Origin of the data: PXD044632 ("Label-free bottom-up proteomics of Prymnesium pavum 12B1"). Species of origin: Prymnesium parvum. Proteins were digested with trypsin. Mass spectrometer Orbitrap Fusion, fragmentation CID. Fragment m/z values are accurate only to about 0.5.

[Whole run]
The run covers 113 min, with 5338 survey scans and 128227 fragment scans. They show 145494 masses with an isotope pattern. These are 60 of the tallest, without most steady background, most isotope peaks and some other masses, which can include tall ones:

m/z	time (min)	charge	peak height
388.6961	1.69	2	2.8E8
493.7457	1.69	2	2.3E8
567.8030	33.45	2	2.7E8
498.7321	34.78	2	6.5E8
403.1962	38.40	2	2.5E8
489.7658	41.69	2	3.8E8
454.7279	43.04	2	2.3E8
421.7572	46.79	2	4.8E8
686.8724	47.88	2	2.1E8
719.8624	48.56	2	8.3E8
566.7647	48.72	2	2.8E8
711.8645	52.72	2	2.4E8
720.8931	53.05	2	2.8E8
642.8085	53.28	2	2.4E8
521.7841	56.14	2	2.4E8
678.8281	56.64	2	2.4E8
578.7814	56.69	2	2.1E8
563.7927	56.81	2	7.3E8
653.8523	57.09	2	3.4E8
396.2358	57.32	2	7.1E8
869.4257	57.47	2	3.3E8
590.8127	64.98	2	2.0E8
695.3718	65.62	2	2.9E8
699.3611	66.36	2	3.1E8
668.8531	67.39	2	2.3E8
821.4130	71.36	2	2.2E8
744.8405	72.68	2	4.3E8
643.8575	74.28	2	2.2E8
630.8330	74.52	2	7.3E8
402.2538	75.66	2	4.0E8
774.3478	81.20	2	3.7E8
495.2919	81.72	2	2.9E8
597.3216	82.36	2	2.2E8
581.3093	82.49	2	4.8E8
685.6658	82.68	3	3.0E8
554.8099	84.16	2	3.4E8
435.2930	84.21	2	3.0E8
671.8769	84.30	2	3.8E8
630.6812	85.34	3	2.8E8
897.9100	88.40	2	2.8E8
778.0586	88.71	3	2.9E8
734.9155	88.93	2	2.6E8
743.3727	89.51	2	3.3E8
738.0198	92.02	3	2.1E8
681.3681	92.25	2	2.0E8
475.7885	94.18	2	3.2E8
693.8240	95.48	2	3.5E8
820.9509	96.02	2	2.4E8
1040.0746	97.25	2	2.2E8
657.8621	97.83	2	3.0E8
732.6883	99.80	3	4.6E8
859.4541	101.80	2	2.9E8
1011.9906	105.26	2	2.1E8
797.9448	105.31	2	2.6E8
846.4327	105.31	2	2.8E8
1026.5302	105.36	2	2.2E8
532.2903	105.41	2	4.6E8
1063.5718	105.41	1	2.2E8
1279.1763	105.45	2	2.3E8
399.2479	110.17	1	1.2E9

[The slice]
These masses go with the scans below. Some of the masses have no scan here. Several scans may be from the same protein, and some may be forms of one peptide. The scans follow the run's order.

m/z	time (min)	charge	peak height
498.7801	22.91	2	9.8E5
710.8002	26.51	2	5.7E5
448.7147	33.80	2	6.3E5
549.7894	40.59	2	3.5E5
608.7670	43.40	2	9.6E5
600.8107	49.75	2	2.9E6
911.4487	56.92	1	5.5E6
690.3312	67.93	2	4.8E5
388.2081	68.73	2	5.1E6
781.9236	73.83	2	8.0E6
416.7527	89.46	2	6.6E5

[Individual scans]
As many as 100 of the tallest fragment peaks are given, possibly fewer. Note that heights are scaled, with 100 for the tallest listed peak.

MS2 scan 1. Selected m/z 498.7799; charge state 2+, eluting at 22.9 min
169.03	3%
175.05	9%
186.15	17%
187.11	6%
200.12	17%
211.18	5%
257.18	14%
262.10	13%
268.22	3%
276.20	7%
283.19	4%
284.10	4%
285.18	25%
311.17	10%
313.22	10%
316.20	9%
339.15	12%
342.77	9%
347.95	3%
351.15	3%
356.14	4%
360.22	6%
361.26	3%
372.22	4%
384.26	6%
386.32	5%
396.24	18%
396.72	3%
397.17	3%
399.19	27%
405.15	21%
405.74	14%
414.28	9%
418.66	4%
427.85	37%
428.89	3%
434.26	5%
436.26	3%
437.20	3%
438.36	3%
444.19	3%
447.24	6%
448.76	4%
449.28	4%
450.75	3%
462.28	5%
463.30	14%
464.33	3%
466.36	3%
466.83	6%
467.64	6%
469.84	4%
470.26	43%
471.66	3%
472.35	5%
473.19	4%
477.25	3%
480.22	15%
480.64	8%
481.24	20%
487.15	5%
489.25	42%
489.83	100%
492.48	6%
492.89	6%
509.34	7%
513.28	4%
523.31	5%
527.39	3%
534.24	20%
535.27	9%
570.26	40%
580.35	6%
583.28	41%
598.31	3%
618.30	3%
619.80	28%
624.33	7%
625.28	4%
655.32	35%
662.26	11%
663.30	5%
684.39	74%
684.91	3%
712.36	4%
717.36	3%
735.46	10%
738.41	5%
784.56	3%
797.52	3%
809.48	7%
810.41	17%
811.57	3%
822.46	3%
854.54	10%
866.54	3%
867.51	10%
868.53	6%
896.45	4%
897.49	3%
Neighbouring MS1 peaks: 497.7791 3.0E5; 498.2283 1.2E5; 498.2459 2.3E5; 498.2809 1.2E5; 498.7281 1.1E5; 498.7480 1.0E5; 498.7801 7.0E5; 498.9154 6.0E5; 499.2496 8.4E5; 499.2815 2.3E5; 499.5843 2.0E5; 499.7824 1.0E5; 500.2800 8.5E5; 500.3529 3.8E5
Matched peaks: y1 = 175.05 | y2 = 262.10 | y3 = 399.19 | y4 = 470.26 | y5 = 583.28 | y6 = 684.39 | y6²⁺ = 342.77 | y7 = 797.52 | y8 = 854.54 | y8²⁺ = 427.85 | y9²⁺ = 463.30 | b3 = 200.12 | b4 = 313.22 | b5 = 414.28 | b6 = 527.39 | b7 = 598.31 | b8 = 735.46 | b9 = 822.46 | b5-H2O = 396.24 | b6-H2O = 509.34 | b7-H2O = 580.35 | b8-H2O = 717.36 | a4 = 285.18 | precursor-H2O²⁺ = 489.83
Top hit: AAGLTIAHSR
ID confidence: confident, 99%

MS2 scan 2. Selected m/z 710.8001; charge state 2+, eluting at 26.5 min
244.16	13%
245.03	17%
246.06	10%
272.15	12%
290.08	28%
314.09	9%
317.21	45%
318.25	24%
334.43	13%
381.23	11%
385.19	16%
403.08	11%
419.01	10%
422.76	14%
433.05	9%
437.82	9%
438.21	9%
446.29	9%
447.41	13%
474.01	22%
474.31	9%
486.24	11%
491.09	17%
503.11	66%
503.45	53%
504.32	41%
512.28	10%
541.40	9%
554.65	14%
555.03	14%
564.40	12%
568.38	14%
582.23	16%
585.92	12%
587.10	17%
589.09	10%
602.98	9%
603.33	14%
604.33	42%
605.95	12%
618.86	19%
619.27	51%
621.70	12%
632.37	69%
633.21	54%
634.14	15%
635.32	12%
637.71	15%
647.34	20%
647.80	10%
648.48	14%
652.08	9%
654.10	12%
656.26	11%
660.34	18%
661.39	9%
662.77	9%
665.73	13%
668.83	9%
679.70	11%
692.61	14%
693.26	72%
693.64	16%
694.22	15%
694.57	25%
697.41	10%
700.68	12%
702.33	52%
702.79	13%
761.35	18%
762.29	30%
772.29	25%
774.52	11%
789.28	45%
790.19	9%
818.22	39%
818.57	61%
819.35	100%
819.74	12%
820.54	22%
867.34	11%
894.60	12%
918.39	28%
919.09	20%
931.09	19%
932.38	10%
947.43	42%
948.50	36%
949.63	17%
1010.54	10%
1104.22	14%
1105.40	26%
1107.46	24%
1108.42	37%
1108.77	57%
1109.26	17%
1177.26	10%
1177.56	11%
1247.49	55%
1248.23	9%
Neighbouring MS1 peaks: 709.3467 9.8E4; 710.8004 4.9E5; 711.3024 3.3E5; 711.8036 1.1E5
Matched peaks: y3 = 317.21 | y4 = 446.29 | y5 = 503.11 | y6 = 632.37 | y7 = 761.35 | y8 = 818.57 | y9 = 947.43 | y10 = 1107.46 | b3 = 314.09 | b4 = 474.31 | b5 = 603.33 | b6 = 660.34 | b7 = 789.28 | b8 = 918.39 | y5-NH3 = 486.24 | b6+i = 661.39 | b7+i = 790.19
Top hit: LAEC[Carbamidomethyl]EGEEGEAAR
ID confidence: confident, 99%

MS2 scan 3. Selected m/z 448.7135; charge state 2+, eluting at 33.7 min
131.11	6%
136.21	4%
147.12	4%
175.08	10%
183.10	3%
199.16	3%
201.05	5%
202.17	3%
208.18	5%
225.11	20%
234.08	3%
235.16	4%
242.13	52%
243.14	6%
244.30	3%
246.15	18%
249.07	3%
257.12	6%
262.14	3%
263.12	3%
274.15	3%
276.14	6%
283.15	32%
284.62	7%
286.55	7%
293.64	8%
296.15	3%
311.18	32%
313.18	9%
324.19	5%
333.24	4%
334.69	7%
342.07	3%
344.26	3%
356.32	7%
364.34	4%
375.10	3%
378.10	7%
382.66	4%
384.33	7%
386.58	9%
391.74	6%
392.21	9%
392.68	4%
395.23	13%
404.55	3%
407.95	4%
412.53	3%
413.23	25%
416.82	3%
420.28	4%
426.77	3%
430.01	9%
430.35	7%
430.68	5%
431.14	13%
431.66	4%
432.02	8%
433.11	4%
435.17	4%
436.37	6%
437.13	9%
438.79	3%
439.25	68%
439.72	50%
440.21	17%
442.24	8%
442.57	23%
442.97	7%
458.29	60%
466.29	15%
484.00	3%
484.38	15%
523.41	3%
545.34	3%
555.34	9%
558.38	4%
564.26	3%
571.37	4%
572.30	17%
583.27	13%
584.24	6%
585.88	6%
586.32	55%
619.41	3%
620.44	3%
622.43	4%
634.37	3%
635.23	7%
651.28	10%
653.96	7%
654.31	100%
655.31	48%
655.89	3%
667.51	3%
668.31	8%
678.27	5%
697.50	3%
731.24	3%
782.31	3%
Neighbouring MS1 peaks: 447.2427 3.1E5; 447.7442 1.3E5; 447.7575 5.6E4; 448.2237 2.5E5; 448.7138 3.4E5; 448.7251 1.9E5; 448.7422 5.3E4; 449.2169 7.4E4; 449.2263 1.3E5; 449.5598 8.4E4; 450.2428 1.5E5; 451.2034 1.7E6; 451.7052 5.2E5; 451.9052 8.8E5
Matched peaks: nothing assigned
Top hit: unassigned

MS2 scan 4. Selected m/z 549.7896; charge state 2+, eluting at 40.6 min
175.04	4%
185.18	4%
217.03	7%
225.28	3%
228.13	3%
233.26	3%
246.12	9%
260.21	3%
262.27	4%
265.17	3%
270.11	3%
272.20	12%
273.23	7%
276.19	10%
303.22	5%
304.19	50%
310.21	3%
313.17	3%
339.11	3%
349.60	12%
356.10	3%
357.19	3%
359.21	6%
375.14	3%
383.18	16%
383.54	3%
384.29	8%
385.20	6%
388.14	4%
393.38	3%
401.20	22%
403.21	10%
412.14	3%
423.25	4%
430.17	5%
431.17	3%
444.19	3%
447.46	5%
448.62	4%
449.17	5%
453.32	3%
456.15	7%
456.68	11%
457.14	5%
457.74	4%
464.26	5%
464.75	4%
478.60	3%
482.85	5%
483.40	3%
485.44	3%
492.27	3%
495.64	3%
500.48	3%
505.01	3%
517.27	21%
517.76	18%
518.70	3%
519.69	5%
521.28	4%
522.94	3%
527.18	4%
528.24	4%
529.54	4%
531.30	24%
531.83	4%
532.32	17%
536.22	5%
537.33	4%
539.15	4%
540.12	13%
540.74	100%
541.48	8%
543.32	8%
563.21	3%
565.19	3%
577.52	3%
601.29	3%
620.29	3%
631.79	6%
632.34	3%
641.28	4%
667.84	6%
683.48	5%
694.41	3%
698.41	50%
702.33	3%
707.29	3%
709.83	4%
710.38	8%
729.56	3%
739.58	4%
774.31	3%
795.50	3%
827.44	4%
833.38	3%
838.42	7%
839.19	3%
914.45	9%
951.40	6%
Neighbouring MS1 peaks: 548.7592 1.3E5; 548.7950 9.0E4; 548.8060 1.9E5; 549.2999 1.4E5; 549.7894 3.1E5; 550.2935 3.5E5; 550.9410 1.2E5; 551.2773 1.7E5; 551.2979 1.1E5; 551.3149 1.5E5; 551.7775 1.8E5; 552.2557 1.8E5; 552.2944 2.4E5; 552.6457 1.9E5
Matched peaks: y2 = 304.19 | y6 = 698.41 | y6²⁺ = 349.60 | y7 = 827.44 | y8 = 914.45 | b2 = 185.18 | b3 = 272.20 | b4 = 401.20 | b8 = 795.50 | b4-H2O = 383.18 | precursor-H2O²⁺ = 540.74
Top hit: LASEPPLSER
ID confidence: fairly confident, 95%

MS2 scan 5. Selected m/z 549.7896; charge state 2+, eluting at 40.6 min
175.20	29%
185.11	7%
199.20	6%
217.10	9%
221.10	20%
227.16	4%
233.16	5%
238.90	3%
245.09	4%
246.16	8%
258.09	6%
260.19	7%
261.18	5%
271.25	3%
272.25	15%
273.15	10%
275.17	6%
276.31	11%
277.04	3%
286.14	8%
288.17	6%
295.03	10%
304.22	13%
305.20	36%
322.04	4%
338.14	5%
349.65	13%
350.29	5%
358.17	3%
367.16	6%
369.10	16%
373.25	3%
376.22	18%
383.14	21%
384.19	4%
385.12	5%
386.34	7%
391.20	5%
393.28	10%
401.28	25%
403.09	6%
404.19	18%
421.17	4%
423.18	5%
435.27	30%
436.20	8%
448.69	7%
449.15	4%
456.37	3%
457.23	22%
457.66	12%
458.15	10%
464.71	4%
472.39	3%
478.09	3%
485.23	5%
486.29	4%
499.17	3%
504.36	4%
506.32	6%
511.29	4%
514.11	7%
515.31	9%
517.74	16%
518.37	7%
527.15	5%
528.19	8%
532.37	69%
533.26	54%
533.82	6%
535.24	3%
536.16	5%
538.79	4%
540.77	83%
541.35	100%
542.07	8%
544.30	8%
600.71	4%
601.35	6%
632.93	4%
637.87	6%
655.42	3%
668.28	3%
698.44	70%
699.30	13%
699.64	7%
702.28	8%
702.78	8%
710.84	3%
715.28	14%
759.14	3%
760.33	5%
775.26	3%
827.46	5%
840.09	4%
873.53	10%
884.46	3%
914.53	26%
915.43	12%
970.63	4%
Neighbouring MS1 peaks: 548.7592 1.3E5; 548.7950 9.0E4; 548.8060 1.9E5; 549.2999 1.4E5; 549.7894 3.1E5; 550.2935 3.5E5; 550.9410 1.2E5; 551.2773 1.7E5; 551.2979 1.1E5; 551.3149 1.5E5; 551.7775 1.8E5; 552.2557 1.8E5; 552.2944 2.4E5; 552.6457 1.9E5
The same precursor as scan 4 and at about the same time. Shared peaks include scan 4's b2, b3, b4, y2, y6, y7 and y8.
Matched peaks: y1 = 175.20 | y2 = 304.22 | y3 = 391.20 | y4 = 504.36 | y5 = 601.35 | y6 = 698.44 | y7 = 827.46 | y8 = 914.53 | b2 = 185.11 | b3 = 272.25 | b4 = 401.28 | y2-H2O = 286.14 | precursor-H2O²⁺ = 540.77 | y6+i = 699.30 | y8+i = 915.43
Top hit: LASEPPLSER
ID confidence: confident, 99%

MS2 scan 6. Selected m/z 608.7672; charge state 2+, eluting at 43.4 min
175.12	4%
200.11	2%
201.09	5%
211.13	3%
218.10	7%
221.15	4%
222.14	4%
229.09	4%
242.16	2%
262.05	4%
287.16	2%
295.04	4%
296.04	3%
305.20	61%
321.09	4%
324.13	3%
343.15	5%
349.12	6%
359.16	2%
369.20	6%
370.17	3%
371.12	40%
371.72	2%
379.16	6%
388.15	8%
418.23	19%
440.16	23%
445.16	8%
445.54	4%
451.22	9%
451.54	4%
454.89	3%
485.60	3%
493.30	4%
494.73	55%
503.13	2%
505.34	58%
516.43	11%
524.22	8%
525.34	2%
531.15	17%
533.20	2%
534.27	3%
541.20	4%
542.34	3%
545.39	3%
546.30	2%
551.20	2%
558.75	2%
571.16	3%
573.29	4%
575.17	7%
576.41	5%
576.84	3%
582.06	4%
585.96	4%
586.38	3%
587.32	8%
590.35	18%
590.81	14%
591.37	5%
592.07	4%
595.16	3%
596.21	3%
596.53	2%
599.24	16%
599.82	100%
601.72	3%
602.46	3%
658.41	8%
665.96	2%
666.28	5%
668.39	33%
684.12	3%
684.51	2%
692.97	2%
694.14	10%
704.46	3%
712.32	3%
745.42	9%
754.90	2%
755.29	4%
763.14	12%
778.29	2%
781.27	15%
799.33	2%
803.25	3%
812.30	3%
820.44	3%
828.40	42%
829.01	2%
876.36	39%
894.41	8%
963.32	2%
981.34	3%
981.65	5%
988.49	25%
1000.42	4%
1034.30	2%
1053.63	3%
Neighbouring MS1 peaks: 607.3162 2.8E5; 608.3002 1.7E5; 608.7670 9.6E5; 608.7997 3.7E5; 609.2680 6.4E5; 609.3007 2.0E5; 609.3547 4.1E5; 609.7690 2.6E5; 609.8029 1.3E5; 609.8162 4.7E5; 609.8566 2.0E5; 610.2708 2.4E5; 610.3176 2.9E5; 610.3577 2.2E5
Matched peaks: y2 = 218.10 | y3 = 305.20 | y4 = 418.23 | y5 = 505.34 | y6 = 668.39 | y7 = 828.40 | y8 = 988.49 | y8²⁺ = 494.73 | b2 = 229.09 | b5 = 712.32 | b6 = 799.33 | y3-H2O = 287.16 | b2-H2O = 211.13 | b3-H2O = 371.12 | b4-H2O = 531.15 | b5-H2O = 694.14 | b6-H2O = 781.27 | b7-H2O = 894.41 | precursor-H2O²⁺ = 599.82
Top hit: EVC[Carbamidomethyl]C[Carbamidomethyl]YSISAK
ID confidence: confident, 99%

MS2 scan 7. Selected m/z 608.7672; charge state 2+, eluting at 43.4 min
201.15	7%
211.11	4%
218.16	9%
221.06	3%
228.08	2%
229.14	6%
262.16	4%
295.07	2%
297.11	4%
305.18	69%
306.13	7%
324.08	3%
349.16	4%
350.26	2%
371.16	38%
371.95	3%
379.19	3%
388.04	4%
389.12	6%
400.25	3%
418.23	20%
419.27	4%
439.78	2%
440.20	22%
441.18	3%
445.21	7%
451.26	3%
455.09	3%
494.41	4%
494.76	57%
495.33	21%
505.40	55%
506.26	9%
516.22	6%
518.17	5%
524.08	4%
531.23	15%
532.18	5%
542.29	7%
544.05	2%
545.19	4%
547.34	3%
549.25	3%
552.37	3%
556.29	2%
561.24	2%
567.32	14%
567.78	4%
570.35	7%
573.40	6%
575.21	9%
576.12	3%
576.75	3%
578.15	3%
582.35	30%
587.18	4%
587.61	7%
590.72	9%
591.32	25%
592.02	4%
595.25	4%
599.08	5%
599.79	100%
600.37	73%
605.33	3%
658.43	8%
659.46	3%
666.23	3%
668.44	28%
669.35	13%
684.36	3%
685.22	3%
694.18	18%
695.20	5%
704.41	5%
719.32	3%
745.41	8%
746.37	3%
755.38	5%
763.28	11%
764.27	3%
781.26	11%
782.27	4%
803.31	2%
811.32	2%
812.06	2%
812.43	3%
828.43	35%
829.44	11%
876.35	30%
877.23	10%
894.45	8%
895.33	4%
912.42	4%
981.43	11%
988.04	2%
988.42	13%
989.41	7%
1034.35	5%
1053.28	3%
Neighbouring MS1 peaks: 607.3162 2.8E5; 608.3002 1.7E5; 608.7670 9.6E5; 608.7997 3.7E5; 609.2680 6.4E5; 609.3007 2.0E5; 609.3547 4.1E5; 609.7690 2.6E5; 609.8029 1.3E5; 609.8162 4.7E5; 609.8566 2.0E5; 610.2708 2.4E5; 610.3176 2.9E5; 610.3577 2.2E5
The same precursor as scan 6 and at about the same time. Recurring here: that scan's y2, y3, y4, y5, y6, y7, y8 and y8²⁺.
Matched peaks: y2 = 218.16 | y3 = 305.18 | y4 = 418.23 | y5 = 505.40 | y6 = 668.44 | y7 = 828.43 | y8 = 988.42 | y8²⁺ = 494.76 | b2 = 229.14 | b3 = 389.12 | b4 = 549.25 | b7 = 912.42 | y4-H2O = 400.25 | b2-H2O = 211.11 | b3-H2O = 371.16 | b4-H2O = 531.23 | b5-H2O = 694.18 | b6-H2O = 781.26 | b7-H2O = 894.45 | b8-H2O = 981.43 | precursor-H2O²⁺ = 599.79 | y4+i = 419.27 | y5+i = 506.26 | b4-H2O+i = 532.18 | y6+i = 669.35 | b5-H2O+i = 695.20 | b6-H2O+i = 782.27 | y7+i = 829.44 | b7-H2O+i = 895.33 | y8+i = 989.41
Top hit: EVC[Carbamidomethyl]C[Carbamidomethyl]YSISAK
ID confidence: confident, 99%

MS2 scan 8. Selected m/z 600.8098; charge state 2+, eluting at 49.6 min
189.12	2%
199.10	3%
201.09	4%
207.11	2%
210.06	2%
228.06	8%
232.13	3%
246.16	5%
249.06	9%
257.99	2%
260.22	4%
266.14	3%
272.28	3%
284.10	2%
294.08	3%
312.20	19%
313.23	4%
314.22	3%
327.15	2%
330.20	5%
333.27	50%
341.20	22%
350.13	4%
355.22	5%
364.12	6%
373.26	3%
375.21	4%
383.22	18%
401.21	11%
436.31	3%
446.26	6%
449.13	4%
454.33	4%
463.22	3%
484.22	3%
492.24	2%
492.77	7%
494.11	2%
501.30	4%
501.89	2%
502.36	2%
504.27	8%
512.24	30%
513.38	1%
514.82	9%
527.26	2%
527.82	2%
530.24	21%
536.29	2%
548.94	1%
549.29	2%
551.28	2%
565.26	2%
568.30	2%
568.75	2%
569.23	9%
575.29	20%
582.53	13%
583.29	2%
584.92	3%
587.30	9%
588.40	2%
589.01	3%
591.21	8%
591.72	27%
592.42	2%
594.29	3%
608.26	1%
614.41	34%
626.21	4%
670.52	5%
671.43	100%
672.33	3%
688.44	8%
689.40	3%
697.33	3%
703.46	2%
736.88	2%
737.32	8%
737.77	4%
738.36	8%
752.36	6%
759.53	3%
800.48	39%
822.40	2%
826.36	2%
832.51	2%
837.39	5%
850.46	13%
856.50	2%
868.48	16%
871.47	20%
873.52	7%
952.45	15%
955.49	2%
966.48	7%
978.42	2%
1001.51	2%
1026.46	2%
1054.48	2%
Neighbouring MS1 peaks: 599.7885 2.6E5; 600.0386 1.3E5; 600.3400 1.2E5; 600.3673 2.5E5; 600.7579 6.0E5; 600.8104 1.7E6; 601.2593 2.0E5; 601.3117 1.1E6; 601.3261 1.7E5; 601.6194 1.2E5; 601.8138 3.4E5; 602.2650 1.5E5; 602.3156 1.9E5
Matched peaks: y2 = 246.16 | y3 = 333.27 | y4 = 446.26 | y6 = 614.41 | y7 = 671.43 | y8 = 800.48 | y9 = 871.47 | y9²⁺ = 436.31 | y10²⁺ = 492.77 | b3 = 330.20 | b4 = 401.21 | b5 = 530.24 | b6 = 587.30 | b9 = 868.48 | b10 = 955.49 | y10-H2O = 966.48 | b2-H2O = 199.10 | b3-H2O = 312.20 | b4-H2O = 383.22 | b5-H2O = 512.24 | b6-H2O = 569.23 | b8-H2O = 737.32 | b9-H2O = 850.46 | a4 = 373.26 | precursor-H2O²⁺ = 591.72 | b5-H2O+i = 513.38 | b6+i = 588.40 | y7+i = 672.33
Top hit: ESLAEGPAISAR
ID confidence: confident, 99%

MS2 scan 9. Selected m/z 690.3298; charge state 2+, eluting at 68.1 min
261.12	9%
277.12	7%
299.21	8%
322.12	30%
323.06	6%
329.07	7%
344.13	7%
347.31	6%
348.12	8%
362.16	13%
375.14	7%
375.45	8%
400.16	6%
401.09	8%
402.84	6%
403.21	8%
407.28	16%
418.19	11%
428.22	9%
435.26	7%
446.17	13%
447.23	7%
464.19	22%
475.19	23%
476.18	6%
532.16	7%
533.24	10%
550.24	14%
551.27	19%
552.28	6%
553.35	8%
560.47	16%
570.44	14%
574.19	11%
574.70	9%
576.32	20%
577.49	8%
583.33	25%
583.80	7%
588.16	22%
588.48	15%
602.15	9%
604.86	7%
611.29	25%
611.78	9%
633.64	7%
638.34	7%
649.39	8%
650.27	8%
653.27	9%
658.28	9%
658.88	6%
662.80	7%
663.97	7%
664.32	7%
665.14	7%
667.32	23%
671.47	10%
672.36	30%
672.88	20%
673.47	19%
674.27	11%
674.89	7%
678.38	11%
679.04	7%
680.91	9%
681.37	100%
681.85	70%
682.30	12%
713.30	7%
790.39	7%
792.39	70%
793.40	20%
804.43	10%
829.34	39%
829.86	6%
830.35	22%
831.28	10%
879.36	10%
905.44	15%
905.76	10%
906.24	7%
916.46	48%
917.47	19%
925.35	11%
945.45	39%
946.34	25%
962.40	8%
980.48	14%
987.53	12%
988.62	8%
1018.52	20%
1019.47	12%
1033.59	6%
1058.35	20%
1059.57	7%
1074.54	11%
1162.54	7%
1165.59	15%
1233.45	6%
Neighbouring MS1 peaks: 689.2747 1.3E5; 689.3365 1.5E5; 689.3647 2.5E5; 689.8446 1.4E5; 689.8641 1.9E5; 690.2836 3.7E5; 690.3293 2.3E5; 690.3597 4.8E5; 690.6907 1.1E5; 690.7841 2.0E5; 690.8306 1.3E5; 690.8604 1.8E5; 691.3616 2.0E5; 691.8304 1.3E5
Matched peaks: y3 = 347.31 | y4 = 418.19 | y7 = 829.34 | y8 = 916.46 | y9 = 987.53 | y10 = 1074.54 | y11²⁺ = 611.29 | b5 = 464.19 | b6 = 551.27 | b9 = 962.40 | b10 = 1033.59 | b11 = 1162.54 | b12 = 1233.45 | y4-H2O = 400.16 | b4-H2O = 375.14 | b5-H2O = 446.17 | b6-H2O = 533.24 | b9-NH3 = 945.45 | precursor-H2O²⁺ = 681.37 | b6+i = 552.28 | y8+i = 917.47 | b9-NH3+i = 946.34 | y9+i = 988.62
Top hit: SAFSASPQWAEAK
ID confidence: confident, 99%

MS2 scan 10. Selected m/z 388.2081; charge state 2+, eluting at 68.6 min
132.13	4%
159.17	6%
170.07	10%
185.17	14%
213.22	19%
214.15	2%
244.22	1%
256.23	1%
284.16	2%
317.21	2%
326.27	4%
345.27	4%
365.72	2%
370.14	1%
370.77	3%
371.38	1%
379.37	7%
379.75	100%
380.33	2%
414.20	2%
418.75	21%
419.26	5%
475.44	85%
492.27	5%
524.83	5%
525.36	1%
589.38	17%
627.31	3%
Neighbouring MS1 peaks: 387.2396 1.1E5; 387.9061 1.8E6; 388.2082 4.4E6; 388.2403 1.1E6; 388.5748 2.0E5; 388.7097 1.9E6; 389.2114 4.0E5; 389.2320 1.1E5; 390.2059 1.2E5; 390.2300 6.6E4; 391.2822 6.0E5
Matched peaks: b5 = 475.44 | y7-NH3 = 627.31 | precursor-H2O²⁺ = 379.37
Top hit: MGTKGGPK
ID confidence: leaning, 65%

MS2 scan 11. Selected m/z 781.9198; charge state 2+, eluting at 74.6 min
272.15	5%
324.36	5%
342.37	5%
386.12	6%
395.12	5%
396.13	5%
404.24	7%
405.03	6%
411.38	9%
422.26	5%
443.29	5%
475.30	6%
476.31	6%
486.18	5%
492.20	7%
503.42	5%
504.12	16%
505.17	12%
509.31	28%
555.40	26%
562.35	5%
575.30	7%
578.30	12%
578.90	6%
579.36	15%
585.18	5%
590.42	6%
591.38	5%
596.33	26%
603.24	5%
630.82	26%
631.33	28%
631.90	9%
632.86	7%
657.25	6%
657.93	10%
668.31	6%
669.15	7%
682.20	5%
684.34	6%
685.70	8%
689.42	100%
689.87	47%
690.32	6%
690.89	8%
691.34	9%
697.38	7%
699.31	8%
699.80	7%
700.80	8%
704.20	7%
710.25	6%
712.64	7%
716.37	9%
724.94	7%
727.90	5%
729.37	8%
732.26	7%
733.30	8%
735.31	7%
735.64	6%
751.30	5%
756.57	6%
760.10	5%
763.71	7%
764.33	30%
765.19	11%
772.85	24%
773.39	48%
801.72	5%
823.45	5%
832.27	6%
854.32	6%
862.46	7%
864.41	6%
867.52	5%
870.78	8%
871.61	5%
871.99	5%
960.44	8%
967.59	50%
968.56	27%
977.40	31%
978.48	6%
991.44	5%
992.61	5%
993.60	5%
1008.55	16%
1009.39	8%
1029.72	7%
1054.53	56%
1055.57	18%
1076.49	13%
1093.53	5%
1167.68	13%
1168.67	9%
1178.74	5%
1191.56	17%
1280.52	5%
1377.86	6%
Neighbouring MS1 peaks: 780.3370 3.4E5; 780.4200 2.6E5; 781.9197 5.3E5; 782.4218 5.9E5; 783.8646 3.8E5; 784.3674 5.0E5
Matched peaks: y5 = 555.40 | y6 = 684.34 | y9 = 967.59 | y10 = 1054.53 | y11 = 1167.68 | y13 = 1377.86 | y13²⁺ = 689.42 | y14²⁺ = 724.94 | b5 = 509.31 | b6 = 596.33 | b8 = 764.33 | b10 = 1008.55 | b6-H2O = 578.30 | b6-NH3 = 579.36 | b9-NH3 = 862.46 | b10-NH3 = 991.44 | precursor-H2O²⁺ = 772.85 | b8+i = 765.19 | y9+i = 968.56 | b10+i = 1009.39 | y10+i = 1055.57 | y11+i = 1168.67
Top hit: NAPILSPADEPPLTK
ID confidence: confident, 99%

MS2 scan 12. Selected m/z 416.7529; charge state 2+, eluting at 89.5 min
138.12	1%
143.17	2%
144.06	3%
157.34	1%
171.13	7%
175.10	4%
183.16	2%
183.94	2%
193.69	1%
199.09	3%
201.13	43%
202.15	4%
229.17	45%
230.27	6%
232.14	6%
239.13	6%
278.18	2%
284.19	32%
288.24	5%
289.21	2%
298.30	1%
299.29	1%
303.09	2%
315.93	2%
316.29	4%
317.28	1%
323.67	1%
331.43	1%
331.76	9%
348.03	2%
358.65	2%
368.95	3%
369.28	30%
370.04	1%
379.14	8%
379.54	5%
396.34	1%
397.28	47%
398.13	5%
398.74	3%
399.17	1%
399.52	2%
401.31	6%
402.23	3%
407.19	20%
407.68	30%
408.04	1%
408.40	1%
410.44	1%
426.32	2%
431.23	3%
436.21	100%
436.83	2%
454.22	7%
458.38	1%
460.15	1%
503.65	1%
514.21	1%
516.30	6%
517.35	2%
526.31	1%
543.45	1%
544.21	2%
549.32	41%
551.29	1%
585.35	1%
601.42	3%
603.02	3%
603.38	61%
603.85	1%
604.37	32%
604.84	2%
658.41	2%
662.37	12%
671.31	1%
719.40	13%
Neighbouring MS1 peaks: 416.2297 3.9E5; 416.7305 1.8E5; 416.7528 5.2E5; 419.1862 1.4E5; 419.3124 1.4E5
Matched peaks: y1 = 175.10 | y2 = 232.14 | y3 = 379.14 | y4 = 436.21 | y5 = 549.32 | y6 = 662.37 | y6²⁺ = 331.76 | y7 = 719.40 | b2 = 171.13 | b3 = 284.19 | b4 = 397.28 | b5 = 454.22 | b6 = 601.42 | b7 = 658.41 | a2 = 143.17 | a4 = 369.28 | precursor-H2O²⁺ = 407.68 | b4+i = 398.13
Top hit: LGLLGFGR
ID confidence: confident, 99%

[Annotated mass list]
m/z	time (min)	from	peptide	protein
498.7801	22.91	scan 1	AAGLTIAHSR	Isochorismatase-like domain-containing protein (A0AB34ILW5)
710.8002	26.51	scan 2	LAEC[Carbamidomethyl]EGEEGEAAR	Uncharacterized protein (A0AB34K9I5)
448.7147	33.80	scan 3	unknown	-
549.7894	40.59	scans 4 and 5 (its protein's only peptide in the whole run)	LASEPPLSER	Zinc transporter ZIP11 (A0AB34K3W9) (rests on one peptide)
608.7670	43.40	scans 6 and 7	EVC[Carbamidomethyl]C[Carbamidomethyl]YSISAK	ADP-ribosylation factor-like protein 8B (A0AB34IMA6)
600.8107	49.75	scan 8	ESLAEGPAISAR	Isochorismatase-like domain-containing protein (A0AB34ILW5)
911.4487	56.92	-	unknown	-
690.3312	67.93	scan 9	SAFSASPQWAEAK	Uncharacterized protein (A0AB34K9I5)
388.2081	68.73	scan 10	MGTKGGPK (uncertain)	Phosphoglycerate dehydrogenase (A0AB34K1J7), if the peptide is right
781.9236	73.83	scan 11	NAPILSPADEPPLTK	CRAL-TRIO domain-containing protein (A0AB34K009)
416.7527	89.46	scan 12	LGLLGFGR	Phosphoglycerate dehydrogenase (A0AB34K1J7)

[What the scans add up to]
- Scans 1 and 8: 2 peptides of Isochorismatase-like domain-containing protein (AB1Y20_012845, A0AB34ILW5). These scans cover residues 46-57 and 115-124 of its 265 residues.
- Scans 2 and 9: 2 peptides of Uncharacterized protein (AB1Y20_000108, A0AB34K9I5). These scans cover residues 353-365 and 561-573 of its 684 residues.